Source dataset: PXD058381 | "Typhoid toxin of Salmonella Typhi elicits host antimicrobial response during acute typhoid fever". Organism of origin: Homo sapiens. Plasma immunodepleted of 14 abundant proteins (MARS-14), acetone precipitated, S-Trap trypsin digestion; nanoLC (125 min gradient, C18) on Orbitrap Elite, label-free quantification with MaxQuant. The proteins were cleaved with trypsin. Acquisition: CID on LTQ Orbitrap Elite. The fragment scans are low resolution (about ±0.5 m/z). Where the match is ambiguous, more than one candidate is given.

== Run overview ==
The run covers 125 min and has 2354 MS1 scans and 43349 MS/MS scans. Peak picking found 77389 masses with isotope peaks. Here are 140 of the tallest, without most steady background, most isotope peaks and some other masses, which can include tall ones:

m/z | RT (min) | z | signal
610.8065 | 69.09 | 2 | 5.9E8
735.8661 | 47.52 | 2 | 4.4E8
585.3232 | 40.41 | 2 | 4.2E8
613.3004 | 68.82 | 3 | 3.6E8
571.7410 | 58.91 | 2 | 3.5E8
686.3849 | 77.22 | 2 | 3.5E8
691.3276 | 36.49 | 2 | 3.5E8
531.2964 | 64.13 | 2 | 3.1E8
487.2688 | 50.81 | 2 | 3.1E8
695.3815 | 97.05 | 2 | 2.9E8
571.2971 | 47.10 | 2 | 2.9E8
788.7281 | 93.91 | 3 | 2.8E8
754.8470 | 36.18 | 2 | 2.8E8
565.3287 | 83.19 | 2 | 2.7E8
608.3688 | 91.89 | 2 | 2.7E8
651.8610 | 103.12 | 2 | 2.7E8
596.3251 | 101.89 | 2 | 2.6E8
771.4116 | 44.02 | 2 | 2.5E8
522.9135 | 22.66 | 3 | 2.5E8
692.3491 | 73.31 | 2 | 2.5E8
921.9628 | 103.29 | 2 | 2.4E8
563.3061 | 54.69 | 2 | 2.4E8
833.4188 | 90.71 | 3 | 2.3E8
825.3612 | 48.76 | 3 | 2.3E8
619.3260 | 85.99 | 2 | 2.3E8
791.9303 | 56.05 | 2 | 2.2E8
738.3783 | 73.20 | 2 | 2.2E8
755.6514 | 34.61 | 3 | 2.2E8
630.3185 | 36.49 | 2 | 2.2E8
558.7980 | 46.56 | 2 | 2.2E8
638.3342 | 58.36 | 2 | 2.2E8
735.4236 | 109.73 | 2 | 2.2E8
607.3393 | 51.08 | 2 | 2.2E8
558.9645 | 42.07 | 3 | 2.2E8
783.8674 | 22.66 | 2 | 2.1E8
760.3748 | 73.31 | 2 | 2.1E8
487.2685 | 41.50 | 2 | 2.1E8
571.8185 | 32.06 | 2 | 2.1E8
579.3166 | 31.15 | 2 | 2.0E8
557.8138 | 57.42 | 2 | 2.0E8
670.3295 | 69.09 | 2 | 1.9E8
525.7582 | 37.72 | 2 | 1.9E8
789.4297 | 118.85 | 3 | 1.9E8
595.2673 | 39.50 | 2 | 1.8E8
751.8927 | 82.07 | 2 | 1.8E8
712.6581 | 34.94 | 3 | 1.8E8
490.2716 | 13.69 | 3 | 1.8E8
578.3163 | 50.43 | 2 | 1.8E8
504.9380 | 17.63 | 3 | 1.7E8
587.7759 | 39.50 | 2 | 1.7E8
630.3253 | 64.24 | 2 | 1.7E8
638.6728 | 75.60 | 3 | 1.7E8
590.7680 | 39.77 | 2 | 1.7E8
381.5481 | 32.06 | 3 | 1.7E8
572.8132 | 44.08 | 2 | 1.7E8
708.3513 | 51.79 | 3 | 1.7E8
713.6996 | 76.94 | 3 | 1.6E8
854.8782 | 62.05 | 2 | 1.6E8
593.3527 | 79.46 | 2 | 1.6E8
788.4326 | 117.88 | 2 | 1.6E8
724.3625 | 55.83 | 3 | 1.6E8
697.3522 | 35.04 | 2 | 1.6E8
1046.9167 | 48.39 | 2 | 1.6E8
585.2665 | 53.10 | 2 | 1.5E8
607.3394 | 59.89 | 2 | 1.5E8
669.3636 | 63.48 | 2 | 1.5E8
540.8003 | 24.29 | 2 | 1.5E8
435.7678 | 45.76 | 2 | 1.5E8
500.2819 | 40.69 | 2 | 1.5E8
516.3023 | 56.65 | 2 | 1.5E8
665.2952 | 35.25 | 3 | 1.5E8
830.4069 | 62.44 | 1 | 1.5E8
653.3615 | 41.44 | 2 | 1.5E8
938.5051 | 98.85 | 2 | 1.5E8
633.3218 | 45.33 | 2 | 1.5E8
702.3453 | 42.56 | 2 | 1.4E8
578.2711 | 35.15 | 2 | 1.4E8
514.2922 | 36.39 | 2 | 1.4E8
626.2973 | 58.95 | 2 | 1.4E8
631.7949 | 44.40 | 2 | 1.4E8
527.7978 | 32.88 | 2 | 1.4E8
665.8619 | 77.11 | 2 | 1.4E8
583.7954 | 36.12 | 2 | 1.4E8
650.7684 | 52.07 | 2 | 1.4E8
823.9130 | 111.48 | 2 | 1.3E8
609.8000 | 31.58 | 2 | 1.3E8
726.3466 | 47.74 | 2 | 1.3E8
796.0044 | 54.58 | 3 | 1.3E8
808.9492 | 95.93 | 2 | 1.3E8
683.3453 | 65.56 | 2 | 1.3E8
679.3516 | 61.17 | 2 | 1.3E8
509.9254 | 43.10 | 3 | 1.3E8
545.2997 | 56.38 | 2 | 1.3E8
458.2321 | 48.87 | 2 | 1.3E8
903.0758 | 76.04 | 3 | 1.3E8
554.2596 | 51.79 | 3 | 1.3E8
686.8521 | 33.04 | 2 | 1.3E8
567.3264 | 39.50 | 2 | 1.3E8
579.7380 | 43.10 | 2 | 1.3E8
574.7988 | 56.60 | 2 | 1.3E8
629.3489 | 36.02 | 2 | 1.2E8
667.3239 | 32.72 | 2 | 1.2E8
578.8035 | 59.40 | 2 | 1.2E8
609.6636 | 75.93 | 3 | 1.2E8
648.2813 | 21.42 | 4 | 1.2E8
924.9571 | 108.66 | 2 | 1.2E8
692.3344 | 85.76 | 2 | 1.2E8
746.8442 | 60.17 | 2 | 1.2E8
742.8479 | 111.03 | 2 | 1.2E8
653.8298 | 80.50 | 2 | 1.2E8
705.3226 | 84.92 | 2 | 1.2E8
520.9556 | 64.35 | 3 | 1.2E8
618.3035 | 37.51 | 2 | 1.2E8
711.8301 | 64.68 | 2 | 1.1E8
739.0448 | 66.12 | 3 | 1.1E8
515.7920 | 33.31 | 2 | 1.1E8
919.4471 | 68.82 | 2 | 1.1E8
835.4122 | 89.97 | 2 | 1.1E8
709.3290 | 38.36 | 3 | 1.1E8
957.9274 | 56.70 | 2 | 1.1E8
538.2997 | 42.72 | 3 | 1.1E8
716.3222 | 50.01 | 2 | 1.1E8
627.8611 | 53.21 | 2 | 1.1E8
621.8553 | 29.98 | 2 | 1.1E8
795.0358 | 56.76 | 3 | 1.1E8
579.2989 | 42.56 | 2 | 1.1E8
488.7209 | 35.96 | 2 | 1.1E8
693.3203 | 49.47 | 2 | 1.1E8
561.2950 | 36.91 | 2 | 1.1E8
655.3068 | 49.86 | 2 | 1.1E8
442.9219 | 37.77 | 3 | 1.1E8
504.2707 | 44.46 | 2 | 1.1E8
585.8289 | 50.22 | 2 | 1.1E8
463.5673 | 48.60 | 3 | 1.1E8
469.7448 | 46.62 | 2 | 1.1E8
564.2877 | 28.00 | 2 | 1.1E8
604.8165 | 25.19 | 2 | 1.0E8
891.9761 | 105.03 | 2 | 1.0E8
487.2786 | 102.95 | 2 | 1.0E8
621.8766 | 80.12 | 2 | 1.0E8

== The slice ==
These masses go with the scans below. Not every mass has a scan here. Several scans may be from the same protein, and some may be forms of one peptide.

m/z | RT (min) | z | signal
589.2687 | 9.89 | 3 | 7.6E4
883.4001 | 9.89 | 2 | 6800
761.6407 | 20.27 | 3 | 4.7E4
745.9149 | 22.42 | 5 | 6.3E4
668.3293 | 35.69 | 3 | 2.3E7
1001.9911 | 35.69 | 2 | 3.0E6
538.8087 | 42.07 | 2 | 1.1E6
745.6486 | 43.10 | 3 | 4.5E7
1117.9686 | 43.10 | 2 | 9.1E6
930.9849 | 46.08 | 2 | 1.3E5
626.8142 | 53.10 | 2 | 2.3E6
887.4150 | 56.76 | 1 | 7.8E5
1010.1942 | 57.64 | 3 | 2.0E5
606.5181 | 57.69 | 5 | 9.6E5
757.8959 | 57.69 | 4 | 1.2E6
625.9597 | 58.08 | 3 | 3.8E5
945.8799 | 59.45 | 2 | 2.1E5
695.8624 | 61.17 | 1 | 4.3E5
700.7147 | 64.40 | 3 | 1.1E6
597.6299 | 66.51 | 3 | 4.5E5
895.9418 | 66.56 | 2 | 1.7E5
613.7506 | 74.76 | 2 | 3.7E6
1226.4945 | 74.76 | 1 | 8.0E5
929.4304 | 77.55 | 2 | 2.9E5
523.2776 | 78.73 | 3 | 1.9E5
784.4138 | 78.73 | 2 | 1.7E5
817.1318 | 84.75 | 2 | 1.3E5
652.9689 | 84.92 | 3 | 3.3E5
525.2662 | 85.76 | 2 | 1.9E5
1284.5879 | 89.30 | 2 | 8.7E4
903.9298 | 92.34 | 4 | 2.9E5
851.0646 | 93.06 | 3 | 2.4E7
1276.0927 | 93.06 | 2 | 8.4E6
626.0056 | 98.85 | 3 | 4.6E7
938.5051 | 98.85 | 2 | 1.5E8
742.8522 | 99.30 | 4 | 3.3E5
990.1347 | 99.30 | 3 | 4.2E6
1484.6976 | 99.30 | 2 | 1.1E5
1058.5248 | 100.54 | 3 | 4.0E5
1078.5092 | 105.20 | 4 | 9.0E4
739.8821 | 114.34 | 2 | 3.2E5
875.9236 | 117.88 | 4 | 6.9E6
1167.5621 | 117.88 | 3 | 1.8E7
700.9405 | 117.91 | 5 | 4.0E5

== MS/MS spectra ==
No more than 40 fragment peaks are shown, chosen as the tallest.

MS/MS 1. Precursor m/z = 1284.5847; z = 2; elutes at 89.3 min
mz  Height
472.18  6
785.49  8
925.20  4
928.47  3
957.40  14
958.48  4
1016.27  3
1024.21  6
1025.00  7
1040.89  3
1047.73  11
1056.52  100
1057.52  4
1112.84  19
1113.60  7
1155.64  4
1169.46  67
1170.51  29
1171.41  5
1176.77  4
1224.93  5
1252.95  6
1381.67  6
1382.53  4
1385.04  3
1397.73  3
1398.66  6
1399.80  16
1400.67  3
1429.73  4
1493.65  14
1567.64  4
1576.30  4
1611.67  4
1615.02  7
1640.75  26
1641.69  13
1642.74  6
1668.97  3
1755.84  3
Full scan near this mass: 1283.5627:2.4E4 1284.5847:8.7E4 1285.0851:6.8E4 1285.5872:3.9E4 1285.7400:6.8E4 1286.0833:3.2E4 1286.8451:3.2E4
Matches:
1. TLEIPGN(deam)SDPNM(ox)IPDGDFNSYVR - more likely than not
Peak assignments:
1056.52,y19^2
1169.46,y10
1170.51,y10 M+1
1640.75,y14
1112.84,y20^2
1399.80,b13
957.40,y8
1641.69,y14 M+1
1047.73,y19-H2O^2
1381.67,b13-H2O
958.48,y8 M+1
1429.73,y12
1611.67,b15
928.47,b9
1668.97,b16
1400.67,b13 M+1

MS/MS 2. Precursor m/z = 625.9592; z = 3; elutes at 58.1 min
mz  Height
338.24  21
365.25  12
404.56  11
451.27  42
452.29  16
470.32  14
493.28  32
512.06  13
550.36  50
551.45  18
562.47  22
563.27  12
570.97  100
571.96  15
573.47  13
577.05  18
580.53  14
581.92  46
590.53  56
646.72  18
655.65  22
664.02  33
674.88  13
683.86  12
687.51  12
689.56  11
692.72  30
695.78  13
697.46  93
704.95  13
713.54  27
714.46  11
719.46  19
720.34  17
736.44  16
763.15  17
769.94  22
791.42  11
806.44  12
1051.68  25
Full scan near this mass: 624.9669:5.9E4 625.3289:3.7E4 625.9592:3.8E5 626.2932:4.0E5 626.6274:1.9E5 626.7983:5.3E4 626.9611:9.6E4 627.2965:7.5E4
Matches:
1. YNSQN(deam)QSNNQFVLYR - about even
2. YNSQNQ(deam)SNNQFVLYR - less likely
3. YN(deam)SQNQSNNQFVLYR - less likely
4. YNSQ(deam)NQSNNQFVLYR - less likely
Same sequence; the site is what is uncertain.
Peak assignments, assuming the first:
570.97,y9^2
697.46,y5
590.53,b10^2
550.36,y4
451.27,y3
664.02,b11^2
493.28,b4
692.72,y11^2
713.54,b12^2
769.94,b13^2
338.24,y2
551.45,y4 M+1
736.44,b6
452.29,y3 M+1
470.32,y7^2
365.25,b3

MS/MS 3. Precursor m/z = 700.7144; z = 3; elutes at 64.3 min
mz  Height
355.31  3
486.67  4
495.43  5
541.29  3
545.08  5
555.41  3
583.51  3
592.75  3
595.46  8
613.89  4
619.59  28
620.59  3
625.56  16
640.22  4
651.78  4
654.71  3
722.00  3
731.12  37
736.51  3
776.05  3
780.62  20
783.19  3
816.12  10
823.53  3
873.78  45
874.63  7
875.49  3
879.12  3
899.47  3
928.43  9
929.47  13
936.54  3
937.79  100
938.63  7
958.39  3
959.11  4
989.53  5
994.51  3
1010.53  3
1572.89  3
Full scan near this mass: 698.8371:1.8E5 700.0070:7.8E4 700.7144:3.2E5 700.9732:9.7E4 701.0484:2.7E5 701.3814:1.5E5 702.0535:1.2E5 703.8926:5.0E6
Matches:
1. LIQDAVTGLTVN(deam)GQITGDKR - highly likely
Peak assignments:
937.79,y18^2
873.78,y17^2
731.12,y14^2
619.59,y18-H2O^3
780.62,y15^2
625.56,y18^3
929.47,y18-NH3^2
816.12,y16^2
928.43,y18-H2O^2
595.46,y11^2
495.43,y9^2
989.53,y9
545.08,y10^2
613.89,b12^2
651.78,y12^2
640.22,b6
355.31,b3
899.47,b18^2
722.00,y14-H2O^2
541.29,b5

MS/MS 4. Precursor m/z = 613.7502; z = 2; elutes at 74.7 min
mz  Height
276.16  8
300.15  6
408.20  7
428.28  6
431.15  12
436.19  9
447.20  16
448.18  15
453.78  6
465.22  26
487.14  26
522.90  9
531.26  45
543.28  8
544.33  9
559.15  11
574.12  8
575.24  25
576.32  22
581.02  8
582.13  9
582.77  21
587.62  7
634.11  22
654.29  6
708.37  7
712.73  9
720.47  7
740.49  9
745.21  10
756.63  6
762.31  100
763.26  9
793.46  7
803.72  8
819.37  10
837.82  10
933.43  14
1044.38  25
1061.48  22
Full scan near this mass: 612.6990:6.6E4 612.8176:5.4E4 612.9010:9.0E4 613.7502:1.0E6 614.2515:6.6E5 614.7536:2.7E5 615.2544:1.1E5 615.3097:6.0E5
Matches:
1. YYC(cam)FQGNQF - almost certain
Peak assignments:
762.31,b5
487.14,b3
465.22,y4
575.24,y5-H2O
1044.38,b8-NH3
1061.48,b8
447.20,y4-H2O
933.43,b7
745.21,b5-NH3
819.37,b6
740.49,y6
763.26,b5 M+1
276.16,y2-H2O
408.20,y3

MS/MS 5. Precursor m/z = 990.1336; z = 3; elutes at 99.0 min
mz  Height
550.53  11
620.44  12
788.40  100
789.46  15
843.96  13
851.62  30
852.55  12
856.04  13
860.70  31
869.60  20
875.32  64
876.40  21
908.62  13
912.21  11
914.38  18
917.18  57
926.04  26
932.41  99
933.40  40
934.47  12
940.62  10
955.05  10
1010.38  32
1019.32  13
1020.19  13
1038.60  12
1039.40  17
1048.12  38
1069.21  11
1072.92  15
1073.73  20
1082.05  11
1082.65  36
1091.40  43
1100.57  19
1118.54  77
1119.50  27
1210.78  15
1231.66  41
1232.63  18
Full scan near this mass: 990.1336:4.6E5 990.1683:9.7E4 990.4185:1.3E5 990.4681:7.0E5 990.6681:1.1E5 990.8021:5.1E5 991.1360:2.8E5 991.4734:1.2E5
Matches:
1. FSSHVGGTLGQFYQEVLWGSPAASDDGR - highly likely
Peak assignments:
788.40,y8
932.41,y10
1118.54,y11
875.32,y9
917.18,b17-H2O^2
1091.40,b20^2
1231.66,y12
933.40,y10 M+1
1119.50,y11 M+1
926.04,b17^2
876.40,y9 M+1
869.60,b16^2
1100.57,y11-H2O
1232.63,y12 M+1
789.46,y8 M+1
1210.78,b23^2
1019.32,b18^2
1038.60,b19-H2O^2
620.44,y6
912.21,y26^3
1082.05,b20-H2O^2
940.62,y17-H2O^2

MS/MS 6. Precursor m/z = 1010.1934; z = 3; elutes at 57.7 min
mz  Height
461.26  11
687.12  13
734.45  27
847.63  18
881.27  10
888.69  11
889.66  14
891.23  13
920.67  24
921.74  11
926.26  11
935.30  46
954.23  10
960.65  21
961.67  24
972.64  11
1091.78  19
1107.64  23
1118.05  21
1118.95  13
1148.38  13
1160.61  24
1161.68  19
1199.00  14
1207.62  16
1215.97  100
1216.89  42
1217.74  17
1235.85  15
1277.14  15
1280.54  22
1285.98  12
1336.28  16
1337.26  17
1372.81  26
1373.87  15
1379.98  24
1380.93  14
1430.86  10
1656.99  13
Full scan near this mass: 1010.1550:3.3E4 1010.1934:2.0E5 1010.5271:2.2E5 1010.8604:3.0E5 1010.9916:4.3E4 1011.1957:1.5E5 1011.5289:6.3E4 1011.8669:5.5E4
Matches:
1. NGVAQEPVHLDSPAIKHQFLLTGDTQGR - almost certain
Peak assignments:
1215.97,y22^2
935.30,y17^2
734.45,y7
1372.81,y12
961.67,b18^2
1160.61,b11
1379.98,y25^2
1107.64,y10
1280.54,y23^2
1118.05,y20^2
960.65,y9
1161.68,b11 M+1
1091.78,b20^2
847.63,y8
1373.87,y12 M+1
1235.85,y11
1199.00,b22^2
687.12,y12^2
1148.38,b21^2
1656.99,b16
888.69,b17-H2O^2
972.64,y27^3
461.26,y4
926.26,y17-H2O^2

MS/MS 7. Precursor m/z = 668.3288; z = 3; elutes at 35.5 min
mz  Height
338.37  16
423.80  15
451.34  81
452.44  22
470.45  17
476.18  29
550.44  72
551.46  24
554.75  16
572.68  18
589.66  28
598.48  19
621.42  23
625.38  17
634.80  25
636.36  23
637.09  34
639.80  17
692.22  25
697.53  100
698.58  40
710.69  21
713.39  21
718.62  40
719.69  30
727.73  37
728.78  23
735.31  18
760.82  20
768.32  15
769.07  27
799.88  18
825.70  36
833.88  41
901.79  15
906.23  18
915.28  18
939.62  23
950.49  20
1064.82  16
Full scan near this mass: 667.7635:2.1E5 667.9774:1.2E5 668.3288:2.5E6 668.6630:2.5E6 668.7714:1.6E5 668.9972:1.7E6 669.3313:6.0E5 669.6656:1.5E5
Matches:
1. KYNSQNQSNNQFVLYR - almost certain
Peak assignments:
697.53,y5
451.34,y3
550.44,y4
833.88,b14^2
698.58,y5 M+1
718.62,b12-H2O^2
727.73,b12^2
825.70,y6
692.22,y11^2
634.80,y10^2
551.46,y4 M+1
939.62,y7
621.42,b5
452.44,y3 M+1
950.49,b8
735.31,b6
799.88,y13^2
906.23,b15-H2O^2
915.28,b15^2
470.45,y7^2
338.37,y2

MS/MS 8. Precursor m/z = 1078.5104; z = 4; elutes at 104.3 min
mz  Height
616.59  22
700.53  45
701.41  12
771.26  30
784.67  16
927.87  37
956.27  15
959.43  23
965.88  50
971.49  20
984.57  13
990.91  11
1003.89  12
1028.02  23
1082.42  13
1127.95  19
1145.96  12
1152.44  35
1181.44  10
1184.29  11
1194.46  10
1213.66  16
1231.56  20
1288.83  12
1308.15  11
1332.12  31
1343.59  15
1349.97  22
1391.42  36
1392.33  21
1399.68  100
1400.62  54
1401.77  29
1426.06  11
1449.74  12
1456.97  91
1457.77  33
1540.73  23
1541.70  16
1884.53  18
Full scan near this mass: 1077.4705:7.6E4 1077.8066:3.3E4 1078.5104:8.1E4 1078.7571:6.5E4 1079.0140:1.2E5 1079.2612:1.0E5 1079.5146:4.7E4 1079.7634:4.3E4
Matches:
1. YRLHDNQN(deam)GWSGDSAPVELILSDETLPAPEFSPEPESGR - less likely
2. YRLHDN(deam)QNGWSGDSAPVELILSDETLPAPEFSPEPESGR - less likely
Same sequence; the site is what is uncertain.
Peak assignments, assuming the first:
1399.68,y13
1456.97,b26^2
1400.62,y13 M+1
700.53,y13^2
1391.42,b25-H2O^2
771.26,y7
1540.73,b28^2
616.59,y11^2
1349.97,b24^2
1231.56,y11
971.49,b26^3
1127.95,b20^2
1213.66,y11-H2O or b33^3
1082.42,b9-NH3
1003.89,b27^3
1288.83,b35^3
1184.29,b21^2

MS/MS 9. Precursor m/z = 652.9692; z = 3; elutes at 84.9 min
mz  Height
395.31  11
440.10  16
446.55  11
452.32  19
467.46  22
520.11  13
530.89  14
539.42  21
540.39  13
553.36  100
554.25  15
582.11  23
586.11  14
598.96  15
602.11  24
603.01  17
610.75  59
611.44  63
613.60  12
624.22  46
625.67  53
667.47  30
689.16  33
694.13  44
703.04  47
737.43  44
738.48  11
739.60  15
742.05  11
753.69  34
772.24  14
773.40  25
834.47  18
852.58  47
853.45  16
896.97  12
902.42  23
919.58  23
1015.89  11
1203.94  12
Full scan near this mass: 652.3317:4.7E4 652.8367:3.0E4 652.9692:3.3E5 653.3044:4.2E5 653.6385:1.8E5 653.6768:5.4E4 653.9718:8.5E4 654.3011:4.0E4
Matches:
1. QGDREWFWDLATGTM(ox)K - almost certain
Peak assignments:
553.36,y5
610.75,b9^2 or y15^3
852.58,y8
703.04,b11^2
624.22,y6
694.13,b11-H2O^2
737.43,y7
753.69,b12^2
667.47,b10^2
602.11,b9-H2O^2
919.58,b7
902.42,b7-NH3
452.32,y4
853.45,y8 M+1
554.25,y5 M+1
772.24,b6
520.11,y9^2
896.97,b15-H2O^2
395.31,y3
738.48,y7 M+1
742.05,y12-H2O^2

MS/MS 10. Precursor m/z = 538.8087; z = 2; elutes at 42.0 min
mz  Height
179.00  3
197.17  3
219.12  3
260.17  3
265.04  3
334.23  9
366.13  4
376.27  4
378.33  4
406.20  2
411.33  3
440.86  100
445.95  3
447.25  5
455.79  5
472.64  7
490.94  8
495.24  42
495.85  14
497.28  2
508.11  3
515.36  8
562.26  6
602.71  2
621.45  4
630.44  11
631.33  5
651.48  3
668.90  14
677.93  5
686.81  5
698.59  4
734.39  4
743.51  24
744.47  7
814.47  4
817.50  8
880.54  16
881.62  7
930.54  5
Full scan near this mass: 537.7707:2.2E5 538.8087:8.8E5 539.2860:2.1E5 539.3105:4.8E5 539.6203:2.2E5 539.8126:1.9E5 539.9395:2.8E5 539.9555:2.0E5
Matches:
1. PVHLDSPAIK - almost certain
Peak assignments:
440.86,y8^2
743.51,y7
880.54,y8
630.44,y6
334.23,b3
515.36,y5
817.50,b8
881.62,y8 M+1
744.47,y7 M+1
562.26,b5
930.54,b9
447.25,b4
621.45,a6
197.17,b2
411.33,y4-NH3
260.17,y2
497.28,y5-H2O

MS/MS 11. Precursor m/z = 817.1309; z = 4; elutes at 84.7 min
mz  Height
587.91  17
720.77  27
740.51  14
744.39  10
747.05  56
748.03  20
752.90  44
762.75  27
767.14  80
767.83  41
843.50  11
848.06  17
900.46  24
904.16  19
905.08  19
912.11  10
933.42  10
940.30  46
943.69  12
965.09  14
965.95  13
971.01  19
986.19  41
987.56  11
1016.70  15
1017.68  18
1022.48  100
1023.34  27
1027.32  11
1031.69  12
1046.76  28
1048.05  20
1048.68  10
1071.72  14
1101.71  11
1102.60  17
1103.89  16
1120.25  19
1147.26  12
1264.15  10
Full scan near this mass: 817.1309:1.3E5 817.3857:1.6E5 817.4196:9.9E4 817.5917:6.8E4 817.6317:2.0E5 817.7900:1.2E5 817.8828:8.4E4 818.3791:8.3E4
Matches:
1. SLGPN(-nh3)SC(cam)SANGPGLYLIHGPNLYC(cam)YSDVEK - less likely
2. SLGPNSC(cam)SAN(-nh3)GPGLYLIHGPNLYC(cam)YSDVEK - less likely
Same sequence; the site is what is uncertain.
Peak assignments, assuming the first:
1022.48,y28^3
747.05,y19^3
940.30,b19^2
986.19,y16^2
900.46,y7
848.06,y14^2
740.51,y6

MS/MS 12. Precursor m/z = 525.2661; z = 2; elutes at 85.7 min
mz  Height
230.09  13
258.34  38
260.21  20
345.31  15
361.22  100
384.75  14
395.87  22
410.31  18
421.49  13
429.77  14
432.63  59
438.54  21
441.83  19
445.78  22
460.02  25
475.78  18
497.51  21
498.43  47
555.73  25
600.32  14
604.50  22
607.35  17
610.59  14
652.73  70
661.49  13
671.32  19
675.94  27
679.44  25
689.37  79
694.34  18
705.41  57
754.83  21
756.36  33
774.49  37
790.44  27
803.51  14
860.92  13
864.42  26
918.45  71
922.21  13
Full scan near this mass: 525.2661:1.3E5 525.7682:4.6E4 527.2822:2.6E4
Matches:
1. SGLSTGWTQL - almost certain
Peak assignments:
361.22,y3
689.37,b7
918.45,b9
705.41,y6
258.34,b3
790.44,b8
260.21,y2
671.32,b7-H2O
345.31,b4

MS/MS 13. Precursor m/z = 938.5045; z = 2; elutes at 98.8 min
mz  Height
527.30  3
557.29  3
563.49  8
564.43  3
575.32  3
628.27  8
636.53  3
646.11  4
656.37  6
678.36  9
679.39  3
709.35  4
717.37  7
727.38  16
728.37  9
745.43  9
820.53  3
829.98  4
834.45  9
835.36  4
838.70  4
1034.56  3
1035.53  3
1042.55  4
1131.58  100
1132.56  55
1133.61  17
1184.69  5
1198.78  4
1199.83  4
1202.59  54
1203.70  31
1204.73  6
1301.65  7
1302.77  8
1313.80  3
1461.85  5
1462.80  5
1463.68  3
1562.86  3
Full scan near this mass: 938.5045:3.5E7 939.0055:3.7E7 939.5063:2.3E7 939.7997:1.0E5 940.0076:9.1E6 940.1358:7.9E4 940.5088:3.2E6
Matches:
1. VTLTC(cam)VAPLSGVDFQLR - almost certain
Peak assignments:
1131.58,y10
1132.56,y10 M+1
1202.59,y11
1203.70,y11 M+1
727.38,b7-H2O
745.43,b7
834.45,y7
678.36,y5
728.37,b7-H2O M+1
563.49,y4
1301.65,y12
717.37,a7
656.37,b6-H2O
1184.69,y11-H2O
1462.80,y13 M+1
1461.85,y13
835.36,y7 M+1
838.70,y15^2
1042.55,b10
1198.78,b12
1034.56,y9
679.39,y5 M+1
557.29,b5-H2O
575.32,b5
1313.80,b13
1562.86,y14
564.43,y4 M+1

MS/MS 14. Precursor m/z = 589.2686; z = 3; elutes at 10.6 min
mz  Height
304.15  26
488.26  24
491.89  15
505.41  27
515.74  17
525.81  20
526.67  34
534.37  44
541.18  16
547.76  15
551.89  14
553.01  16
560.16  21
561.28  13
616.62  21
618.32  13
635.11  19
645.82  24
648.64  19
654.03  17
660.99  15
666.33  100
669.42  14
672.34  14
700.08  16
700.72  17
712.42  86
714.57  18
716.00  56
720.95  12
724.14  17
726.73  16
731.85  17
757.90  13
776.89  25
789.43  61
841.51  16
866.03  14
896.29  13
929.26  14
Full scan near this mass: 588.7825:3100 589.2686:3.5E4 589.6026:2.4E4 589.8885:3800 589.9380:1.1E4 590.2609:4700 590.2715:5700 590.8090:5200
Matches:
1. TSM(ox)VVTKPEDNEDER - almost certain
Peak assignments:
666.33,y11^2
789.43,y13^2
716.00,y12^2
534.37,b5
526.67,y13^3
304.15,y2
616.62,y10^2
635.11,b6
731.85,b13^2
553.01,b10^2

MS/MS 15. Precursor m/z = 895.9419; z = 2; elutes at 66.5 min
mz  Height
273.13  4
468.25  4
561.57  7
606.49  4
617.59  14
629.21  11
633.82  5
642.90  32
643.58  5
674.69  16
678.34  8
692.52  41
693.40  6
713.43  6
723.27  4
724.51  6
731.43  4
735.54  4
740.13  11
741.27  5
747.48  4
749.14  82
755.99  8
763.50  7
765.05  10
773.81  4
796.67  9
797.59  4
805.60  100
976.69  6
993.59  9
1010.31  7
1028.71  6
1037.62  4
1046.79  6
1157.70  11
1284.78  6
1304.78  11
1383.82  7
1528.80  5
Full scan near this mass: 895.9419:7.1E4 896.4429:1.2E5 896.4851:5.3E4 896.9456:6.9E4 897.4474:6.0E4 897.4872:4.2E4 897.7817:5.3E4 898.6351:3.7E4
Matches:
1. YVSHFETEGPHVLLY - almost certain
Peak assignments:
805.60,b14^2 or y14-H2O^2
749.14,b13^2
692.52,b12^2
642.90,b11^2
1304.78,y11
1157.70,y10
740.13,b13-H2O^2
765.05,y13^2
993.59,b8
796.67,b14-H2O^2
755.99,y13-H2O^2
1383.82,b12
763.50,b6
724.51,y6-NH3
1284.78,b11
1028.71,y9
1528.80,y13
606.49,a5
735.54,a6

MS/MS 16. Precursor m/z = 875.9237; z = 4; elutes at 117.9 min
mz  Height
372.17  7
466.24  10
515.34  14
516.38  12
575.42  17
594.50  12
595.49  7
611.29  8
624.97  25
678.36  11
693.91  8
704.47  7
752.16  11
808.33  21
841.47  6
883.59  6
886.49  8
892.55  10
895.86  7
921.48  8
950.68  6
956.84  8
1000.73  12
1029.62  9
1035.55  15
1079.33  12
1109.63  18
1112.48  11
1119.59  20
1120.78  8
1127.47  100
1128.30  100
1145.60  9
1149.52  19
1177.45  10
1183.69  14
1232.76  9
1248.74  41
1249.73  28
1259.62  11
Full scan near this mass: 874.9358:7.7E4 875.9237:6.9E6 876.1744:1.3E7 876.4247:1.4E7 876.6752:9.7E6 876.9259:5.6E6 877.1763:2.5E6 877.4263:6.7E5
Matches:
1. EC(cam)VGFEAVQEVPVGLVQPASATLYDYYNPER - highly likely
Peak assignments:
1127.47,y20^2
1248.74,b11
1249.73,b11 M+1
624.97,b11^2
808.33,b15^2
1119.59,y8
1149.52,b10
575.42,b5-H2O or b10^2
515.34,y4
1000.73,y17^2
678.36,y5
892.55,b8
1232.76,y9
1120.78,y8 M+1
921.48,b17^2
704.47,b6-H2O
841.47,y6

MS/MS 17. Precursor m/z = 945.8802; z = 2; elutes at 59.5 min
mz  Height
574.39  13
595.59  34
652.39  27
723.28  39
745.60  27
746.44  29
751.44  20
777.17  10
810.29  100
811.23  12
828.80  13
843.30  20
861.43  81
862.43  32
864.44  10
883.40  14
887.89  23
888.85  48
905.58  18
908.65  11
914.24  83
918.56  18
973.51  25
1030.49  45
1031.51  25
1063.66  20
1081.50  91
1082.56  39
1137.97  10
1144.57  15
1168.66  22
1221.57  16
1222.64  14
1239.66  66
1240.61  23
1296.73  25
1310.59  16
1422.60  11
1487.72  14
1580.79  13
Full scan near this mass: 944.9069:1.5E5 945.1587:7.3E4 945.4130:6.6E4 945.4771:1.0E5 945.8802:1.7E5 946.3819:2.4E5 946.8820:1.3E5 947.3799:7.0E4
Matches:
1. KEDSC(cam)QLGYSAGPC(cam)MGM - almost certain
Peak assignments:
810.29,y8
1081.50,b9
861.43,b7
1239.66,b11
1030.49,y10
723.28,y7
1082.56,b9 M+1
862.43,b7 M+1
652.39,y6
1031.51,y10 M+1
973.51,y9
1296.73,b12
1240.61,b11 M+1
1168.66,b10
1063.66,b9-H2O
918.56,b8
1221.57,b11-H2O
811.23,y8 M+1

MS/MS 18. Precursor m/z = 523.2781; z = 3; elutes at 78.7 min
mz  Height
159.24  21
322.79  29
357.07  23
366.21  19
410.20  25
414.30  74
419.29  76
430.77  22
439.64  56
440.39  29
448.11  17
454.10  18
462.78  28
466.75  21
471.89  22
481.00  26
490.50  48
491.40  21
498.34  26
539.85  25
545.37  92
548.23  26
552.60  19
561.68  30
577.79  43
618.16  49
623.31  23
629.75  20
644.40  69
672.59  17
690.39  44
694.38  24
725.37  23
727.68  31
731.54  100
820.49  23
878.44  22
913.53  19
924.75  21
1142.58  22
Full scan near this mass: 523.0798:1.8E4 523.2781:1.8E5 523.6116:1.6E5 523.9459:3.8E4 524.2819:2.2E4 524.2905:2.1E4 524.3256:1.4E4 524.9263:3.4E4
Matches:
1. W(diox)KETLFSVMPGLK - highly likely
Peak assignments:
731.54,y7
545.37,y5
419.29,b6^2
414.30,y4
644.40,y6
439.64,y8^2
690.39,b5
577.79,b9^2
322.79,y6^2
462.78,b7^2
410.20,b6-H2O^2
878.44,y8
430.77,y8-H2O^2
159.24,y3^2
366.21,y7^2

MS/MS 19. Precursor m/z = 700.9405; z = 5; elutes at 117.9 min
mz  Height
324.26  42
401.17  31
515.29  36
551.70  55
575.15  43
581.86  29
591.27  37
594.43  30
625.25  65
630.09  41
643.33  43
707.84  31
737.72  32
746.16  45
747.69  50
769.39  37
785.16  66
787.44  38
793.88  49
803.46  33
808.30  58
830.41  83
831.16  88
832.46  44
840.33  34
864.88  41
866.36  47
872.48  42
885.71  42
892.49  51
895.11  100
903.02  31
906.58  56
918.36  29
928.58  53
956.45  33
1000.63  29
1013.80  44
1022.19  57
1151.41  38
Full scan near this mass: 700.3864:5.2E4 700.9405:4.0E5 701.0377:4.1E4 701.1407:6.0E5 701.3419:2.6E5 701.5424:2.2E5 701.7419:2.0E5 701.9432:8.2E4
The same neutral mass as scan 16, in a different charge state and at about the same time. Shared peaks include that scan's b8, b15^2, y4 and y17^2.
Matches:
1. EC(cam)VGFEAVQEVPVGLVQPASATLYDYYNPER - about even
Peak assignments:
808.30,b15^2
892.49,b8
515.29,y4
956.45,y7
401.17,y3
1000.63,y17^2

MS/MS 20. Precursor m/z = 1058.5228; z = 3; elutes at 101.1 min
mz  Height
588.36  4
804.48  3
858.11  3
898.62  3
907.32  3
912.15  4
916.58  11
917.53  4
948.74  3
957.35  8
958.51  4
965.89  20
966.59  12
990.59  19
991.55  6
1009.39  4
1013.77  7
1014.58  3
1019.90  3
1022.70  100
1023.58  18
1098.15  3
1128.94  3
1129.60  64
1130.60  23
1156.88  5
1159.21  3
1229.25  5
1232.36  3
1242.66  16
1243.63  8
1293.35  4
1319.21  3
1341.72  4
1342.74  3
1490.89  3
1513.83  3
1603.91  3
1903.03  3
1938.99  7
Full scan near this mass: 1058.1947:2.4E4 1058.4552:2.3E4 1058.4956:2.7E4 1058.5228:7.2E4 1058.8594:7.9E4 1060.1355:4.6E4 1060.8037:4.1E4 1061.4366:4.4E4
Matches:
1. KKEVYM(ox)PSSIFQDDFVIPDISEPGTWK at M+1 - highly likely
Peak assignments:
1022.70,b17^2
1129.60,y10
1130.60,y10 M+1
965.89,b16^2
1242.66,y11
916.58,b15^2
957.35,b16-H2O^2 or b16-NH3^2
1243.63,y11 M+1
1013.77,b17-H2O^2
1293.35,b22^2
588.36,y5
1603.91,y14
804.48,y7

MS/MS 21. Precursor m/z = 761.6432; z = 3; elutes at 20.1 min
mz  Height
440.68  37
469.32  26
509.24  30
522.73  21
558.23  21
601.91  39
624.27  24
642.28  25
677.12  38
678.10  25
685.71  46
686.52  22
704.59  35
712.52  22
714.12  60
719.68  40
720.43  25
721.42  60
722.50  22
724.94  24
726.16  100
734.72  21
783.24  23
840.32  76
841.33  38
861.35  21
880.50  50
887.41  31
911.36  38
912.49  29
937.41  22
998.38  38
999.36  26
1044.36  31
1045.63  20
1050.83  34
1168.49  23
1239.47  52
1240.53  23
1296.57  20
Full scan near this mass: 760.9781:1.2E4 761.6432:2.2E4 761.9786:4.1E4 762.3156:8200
Matches:
1. KEDSC(cam)QLGYSAGPC(cam)M(diox)GM(ox)TSR - less likely
Peak assignments:
1239.47,b11
601.91,y11^2
887.41,b16^2
1044.36,y9
1168.49,b10
1240.53,b11 M+1
861.35,b7
522.73,y9^2
558.23,y10^2
1296.57,b12

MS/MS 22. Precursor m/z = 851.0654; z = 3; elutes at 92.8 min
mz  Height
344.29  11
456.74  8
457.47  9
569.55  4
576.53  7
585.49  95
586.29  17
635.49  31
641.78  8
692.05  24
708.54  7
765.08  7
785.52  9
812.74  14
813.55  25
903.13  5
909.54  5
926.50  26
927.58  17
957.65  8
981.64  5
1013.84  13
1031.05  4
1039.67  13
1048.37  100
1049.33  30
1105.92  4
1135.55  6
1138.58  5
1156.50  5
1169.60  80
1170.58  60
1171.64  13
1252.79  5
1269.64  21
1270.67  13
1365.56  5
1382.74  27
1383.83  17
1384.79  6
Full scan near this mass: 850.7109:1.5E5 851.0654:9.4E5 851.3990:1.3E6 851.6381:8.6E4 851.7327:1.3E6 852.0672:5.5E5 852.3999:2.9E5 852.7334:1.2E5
Matches:
1. TLEIPGNSDPNMIPDGDFNSYVR - highly likely
Peak assignments:
1048.37,y19^2
585.49,y10^2
1169.60,y10
1170.58,y10 M+1
635.49,b12^2
1382.74,b13
692.05,b13^2
1269.64,b12
1383.83,b13 M+1
1270.67,b12 M+1
344.29,b3
785.52,y6
457.47,b4
641.78,y11^2
708.54,b7-NH3
1138.58,b11
909.54,b9-H2O

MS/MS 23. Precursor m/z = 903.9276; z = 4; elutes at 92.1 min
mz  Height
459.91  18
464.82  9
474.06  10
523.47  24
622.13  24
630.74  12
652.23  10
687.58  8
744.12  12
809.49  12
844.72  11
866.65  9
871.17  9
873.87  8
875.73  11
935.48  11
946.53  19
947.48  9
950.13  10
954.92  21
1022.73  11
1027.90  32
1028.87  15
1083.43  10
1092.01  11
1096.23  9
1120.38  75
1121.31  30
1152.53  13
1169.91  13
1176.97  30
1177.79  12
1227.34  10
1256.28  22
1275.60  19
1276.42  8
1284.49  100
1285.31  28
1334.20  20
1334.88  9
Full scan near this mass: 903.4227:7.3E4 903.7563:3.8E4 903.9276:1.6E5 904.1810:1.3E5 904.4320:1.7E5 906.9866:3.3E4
Matches:
1. DTDRFSSHVGGTLGQFYQ(deam)EVLWGSPAASDDGRR - about even
2. DTDRFSSHVGGTLGQ(deam)FYQEVLWGSPAASDDGRR - less likely
Same sequence; the site is what is uncertain.
Peak assignments, assuming the first:
1284.49,y24^2
1120.38,y20^2
1027.90,y18^2
1176.97,y21^2
523.47,b9^2
1256.28,y23^2
954.92,y17^2
1334.20,y25^2
946.53,b8 or b26^3
1169.91,b21^2
809.49,b7
630.74,b12^2 or y17-H2O^3
744.12,y14^2
1092.01,y19^2
687.58,b13^2

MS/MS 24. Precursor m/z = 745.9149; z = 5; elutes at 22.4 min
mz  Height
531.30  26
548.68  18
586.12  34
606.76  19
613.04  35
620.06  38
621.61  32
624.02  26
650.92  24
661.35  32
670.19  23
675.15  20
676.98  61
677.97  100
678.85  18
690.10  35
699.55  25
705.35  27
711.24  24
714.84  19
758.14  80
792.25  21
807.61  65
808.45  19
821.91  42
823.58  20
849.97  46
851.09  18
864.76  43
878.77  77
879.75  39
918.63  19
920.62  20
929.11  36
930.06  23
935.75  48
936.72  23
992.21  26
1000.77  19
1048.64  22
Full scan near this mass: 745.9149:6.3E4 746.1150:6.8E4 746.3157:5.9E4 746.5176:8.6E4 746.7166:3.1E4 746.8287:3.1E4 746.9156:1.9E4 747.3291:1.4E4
Matches:
1. NC(cam)ETHKDDQLIC(cam)VNENGGC(cam)EQYC(cam)SDHTGTKR - highly likely
Peak assignments:
677.97,b11^2
758.14,b12^2
878.77,y15^2
807.61,b13^2
676.98,y11^2 or b17^3
935.75,y16^2
849.97,y14^2
929.11,b15^2
586.12,y15^3
621.61,b10^2
531.30,y9^2
699.55,y6
792.25,b20^3

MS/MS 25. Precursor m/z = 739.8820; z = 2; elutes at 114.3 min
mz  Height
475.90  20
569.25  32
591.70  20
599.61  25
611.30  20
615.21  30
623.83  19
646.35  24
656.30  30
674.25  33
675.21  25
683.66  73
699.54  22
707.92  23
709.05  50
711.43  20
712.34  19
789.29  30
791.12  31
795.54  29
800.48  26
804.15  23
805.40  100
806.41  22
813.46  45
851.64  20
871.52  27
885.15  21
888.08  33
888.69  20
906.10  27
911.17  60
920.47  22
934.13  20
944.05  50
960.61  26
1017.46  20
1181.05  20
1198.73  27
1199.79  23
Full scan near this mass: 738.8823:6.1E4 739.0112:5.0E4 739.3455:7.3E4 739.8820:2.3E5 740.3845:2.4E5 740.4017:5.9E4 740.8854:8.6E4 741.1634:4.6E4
Matches: unassigned

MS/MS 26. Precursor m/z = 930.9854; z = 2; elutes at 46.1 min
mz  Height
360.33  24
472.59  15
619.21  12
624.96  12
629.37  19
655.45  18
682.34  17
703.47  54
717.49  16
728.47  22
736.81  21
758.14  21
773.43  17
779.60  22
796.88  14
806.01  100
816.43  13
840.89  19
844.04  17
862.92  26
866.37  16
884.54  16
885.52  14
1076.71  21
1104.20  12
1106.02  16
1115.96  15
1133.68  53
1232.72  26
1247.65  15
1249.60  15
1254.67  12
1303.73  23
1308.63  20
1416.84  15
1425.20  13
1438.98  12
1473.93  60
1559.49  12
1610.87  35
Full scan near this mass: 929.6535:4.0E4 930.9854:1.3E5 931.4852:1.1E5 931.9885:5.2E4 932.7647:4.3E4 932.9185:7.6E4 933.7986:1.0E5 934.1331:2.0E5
Matches:
1. LHHGLAVFQDEGAEPLK - highly likely
Peak assignments:
806.01,y15^2
1473.93,y14
1133.68,y10
1610.87,y15
1232.72,y11
360.33,a3
1303.73,y12
728.47,b7
629.37,b6
1416.84,y13
1247.65,b11

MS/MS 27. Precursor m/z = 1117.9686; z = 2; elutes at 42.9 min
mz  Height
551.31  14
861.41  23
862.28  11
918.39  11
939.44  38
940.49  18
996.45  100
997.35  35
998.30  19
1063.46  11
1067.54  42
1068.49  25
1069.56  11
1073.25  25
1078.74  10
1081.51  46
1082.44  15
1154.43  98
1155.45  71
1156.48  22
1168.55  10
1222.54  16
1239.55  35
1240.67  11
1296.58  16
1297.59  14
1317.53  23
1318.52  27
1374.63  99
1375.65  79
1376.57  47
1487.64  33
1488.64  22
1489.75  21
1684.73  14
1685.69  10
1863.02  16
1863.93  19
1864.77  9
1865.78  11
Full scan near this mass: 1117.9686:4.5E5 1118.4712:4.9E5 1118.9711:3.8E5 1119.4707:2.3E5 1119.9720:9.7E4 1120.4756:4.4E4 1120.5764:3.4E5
Compared with scan 17, the neutral mass is about 344.18 Da heavier. The peaks in common include scan 17's b7, b8, b9, b10, b11 and b12. Shifted by that mass: scan 17's y6 to 996.45 (y9 here), y7 to 1067.54 (y10 here), y8 to 1154.43 (y11 here), y9 to 1317.53 (y12 here), y10 to 1374.63 (y13 here).
Matches:
1. KEDSC(cam)QLGYSAGPC(cam)MGMTSR - highly likely
Peak assignments:
996.45,y9
1374.63,y13
1154.43,y11
1375.65,y13 M+1
1155.45,y11 M+1
1081.51,b9
1067.54,y10
939.44,y8
1239.55,b11
997.35,y9 M+1
1487.64,y14
1068.49,y10 M+1
1317.53,y12
861.41,b7
1488.64,y14 M+1
940.49,y8 M+1
1222.54,b11-NH3
1296.58,b12
1082.44,b9 M+1
1684.73,b15
551.31,y5
1297.59,b12 M+1
918.39,b8
1063.46,b9-H2O
862.28,b7 M+1
1240.67,b11 M+1
1168.55,b10
1685.69,b15 M+1

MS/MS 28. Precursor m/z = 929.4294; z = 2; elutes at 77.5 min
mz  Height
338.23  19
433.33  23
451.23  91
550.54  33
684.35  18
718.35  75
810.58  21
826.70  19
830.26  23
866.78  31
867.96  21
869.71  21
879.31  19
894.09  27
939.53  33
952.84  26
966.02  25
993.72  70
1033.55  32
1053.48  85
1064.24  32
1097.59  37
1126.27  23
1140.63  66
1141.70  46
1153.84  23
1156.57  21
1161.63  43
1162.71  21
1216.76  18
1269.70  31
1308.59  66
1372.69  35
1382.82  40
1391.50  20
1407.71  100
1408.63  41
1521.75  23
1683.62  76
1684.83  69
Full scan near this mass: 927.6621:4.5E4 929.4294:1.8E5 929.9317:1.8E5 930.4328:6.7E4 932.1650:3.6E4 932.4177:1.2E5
Matches:
1. YN(-nh3)SQNQSNNQFVLYR - about even
2. YNSQ(-nh3)NQSNNQFVLYR - less likely
Same sequence; the site is what is uncertain.
Peak assignments, assuming the first:
1407.71,b12
451.23,y3
1053.48,y8
1683.62,b14
718.35,b6
1140.63,y9
1308.59,b11
1141.70,y9 M+1
1161.63,b10
1408.63,b12 M+1
1382.82,y11
939.53,y7
550.54,y4
1033.55,b9
433.33,y3-H2O
1162.71,b10 M+1
338.23,y2

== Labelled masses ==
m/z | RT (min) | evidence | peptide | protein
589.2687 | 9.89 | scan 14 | TSM(ox)VVTKPEDNEDER | ITIH3
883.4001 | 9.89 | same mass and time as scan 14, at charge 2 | TSM(ox)VVTKPEDNEDER | ITIH3
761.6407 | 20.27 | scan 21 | KEDSC(cam)QLGYSAGPC(cam)M(diox)GM(ox)TSR (only a guess) | AMBP, if the peptide is right
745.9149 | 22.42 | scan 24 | NC(cam)ETHKDDQLIC(cam)VNENGGC(cam)EQYC(cam)SDHTGTKR | F7
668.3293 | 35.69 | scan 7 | KYNSQNQSNNQFVLYR | KNG1
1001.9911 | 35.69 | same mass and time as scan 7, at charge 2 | KYNSQNQSNNQFVLYR | KNG1
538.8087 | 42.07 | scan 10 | PVHLDSPAIK | A1BG
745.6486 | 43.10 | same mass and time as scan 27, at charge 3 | KEDSC(cam)QLGYSAGPC(cam)MGMTSR | AMBP
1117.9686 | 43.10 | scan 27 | KEDSC(cam)QLGYSAGPC(cam)MGMTSR | AMBP
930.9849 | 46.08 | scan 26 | LHHGLAVFQDEGAEPLK | C4B (or a close relative)
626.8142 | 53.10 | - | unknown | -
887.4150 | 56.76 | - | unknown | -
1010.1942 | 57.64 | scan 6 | NGVAQEPVHLDSPAIKHQFLLTGDTQGR | A1BG
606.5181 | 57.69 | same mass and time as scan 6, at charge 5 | NGVAQEPVHLDSPAIKHQFLLTGDTQGR | A1BG
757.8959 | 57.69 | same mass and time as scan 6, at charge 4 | NGVAQEPVHLDSPAIKHQFLLTGDTQGR | A1BG
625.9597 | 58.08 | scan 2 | YNSQN(deam)QSNNQFVLYR (site uncertain) | KNG1
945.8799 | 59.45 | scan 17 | KEDSC(cam)QLGYSAGPC(cam)MGM | AMBP
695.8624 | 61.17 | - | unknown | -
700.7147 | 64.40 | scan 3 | LIQDAVTGLTVN(deam)GQITGDKR | ITIH3
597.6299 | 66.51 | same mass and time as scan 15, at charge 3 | YVSHFETEGPHVLLY | C4B (or a close relative)
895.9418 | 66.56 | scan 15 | YVSHFETEGPHVLLY | C4B (or a close relative)
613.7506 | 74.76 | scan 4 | YYC(cam)FQGNQF | HPX
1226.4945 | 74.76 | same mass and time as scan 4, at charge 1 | YYC(cam)FQGNQF | HPX
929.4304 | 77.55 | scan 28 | YN(-nh3)SQNQSNNQFVLYR (only a guess) | KNG1, if the peptide is right
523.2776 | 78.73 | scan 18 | W(diox)KETLFSVMPGLK | ITIH4
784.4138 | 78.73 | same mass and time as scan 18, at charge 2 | W(diox)KETLFSVMPGLK | ITIH4
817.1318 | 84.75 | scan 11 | SLGPN(-nh3)SC(cam)SANGPGLYLIHGPNLYC(cam)YSDVEK (only a guess) | HPX, if the peptide is right
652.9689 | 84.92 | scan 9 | QGDREWFWDLATGTM(ox)K | HPX
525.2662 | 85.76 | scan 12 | SGLSTGWTQL | A1BG
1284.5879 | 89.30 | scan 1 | TLEIPGN(deam)SDPNM(ox)IPDGDFNSYVR (uncertain) | C4B (or a close relative), if the peptide is right
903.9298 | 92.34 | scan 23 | DTDRFSSHVGGTLGQFYQ(deam)EVLWGSPAASDDGRR (only a guess) | ITIH4, if the peptide is right
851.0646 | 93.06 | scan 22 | TLEIPGNSDPNMIPDGDFNSYVR | C4B (or a close relative)
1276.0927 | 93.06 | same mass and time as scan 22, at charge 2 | TLEIPGNSDPNMIPDGDFNSYVR | C4B (or a close relative)
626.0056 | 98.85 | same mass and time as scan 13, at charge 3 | VTLTC(cam)VAPLSGVDFQLR | A1BG
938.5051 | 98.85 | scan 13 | VTLTC(cam)VAPLSGVDFQLR | A1BG
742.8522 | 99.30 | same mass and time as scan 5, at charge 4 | FSSHVGGTLGQFYQEVLWGSPAASDDGR | ITIH4
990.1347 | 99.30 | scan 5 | FSSHVGGTLGQFYQEVLWGSPAASDDGR | ITIH4
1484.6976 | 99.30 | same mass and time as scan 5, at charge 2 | FSSHVGGTLGQFYQEVLWGSPAASDDGR | ITIH4
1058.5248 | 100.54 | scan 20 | KKEVYM(ox)PSSIFQDDFVIPDISEPGTWK at M+1 | C4B (or a close relative)
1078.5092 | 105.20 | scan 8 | YRLHDNQN(deam)GWSGDSAPVELILSDETLPAPEFSPEPESGR (only a guess) | A1BG, if the peptide is right
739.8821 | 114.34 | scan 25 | unknown | -
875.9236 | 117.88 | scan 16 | EC(cam)VGFEAVQEVPVGLVQPASATLYDYYNPER | C4B (or a close relative)
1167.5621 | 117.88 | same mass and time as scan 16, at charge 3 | EC(cam)VGFEAVQEVPVGLVQPASATLYDYYNPER | C4B (or a close relative)
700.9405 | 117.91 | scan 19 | EC(cam)VGFEAVQEVPVGLVQPASATLYDYYNPER (uncertain) | C4B (or a close relative), if the peptide is right

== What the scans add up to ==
- Scans 2 and 7: 2 peptides of Kininogen-1 (KNG1, P01042). These scans cover residues 43-58 of its 644 residues. Scan 28 may belong here too.
- Scans 3 and 14: 2 peptides of Inter-alpha-trypsin inhibitor heavy chain H3 (ITIH3, Q06033). These scans cover residues 599-613 and 679-698 of its 890 residues.
- Scans 4 and 9: 2 peptides of Hemopexin (HPX, P02790). These scans cover residues 163-178 and 198-206 of its 462 residues. Scan 11 may belong here too.
- Scans 5 and 18: 2 peptides of Inter-alpha-trypsin inhibitor heavy chain H4 (ITIH4, Q14624). These scans cover residues 814-826 and 867-894 of its 930 residues. Scan 23 may belong here too.
- Scans 6, 10, 12 and 13: 4 peptides of Alpha-1B-glycoprotein (A1BG, P04217). These scans cover residues 63-90, 95-104 and 228-244 of its 495 residues. Scan 8 may belong here too.
- Scans 15, 16, 20, 22 and 26: 5 peptides of Complement C4-B (C4B, P0C0L5). These scans cover residues 188-214, 957-979, 1149-1165, 1511-1525 and 1534-1564 of its 1744 residues. Each could also come from a close relative. Scans 1 and 19 may belong here too.
- Scans 17 and 27: 2 peptides of Protein AMBP (AMBP, P02760). These scans cover residues 227-246 of its 352 residues. Scan 21 may belong here too.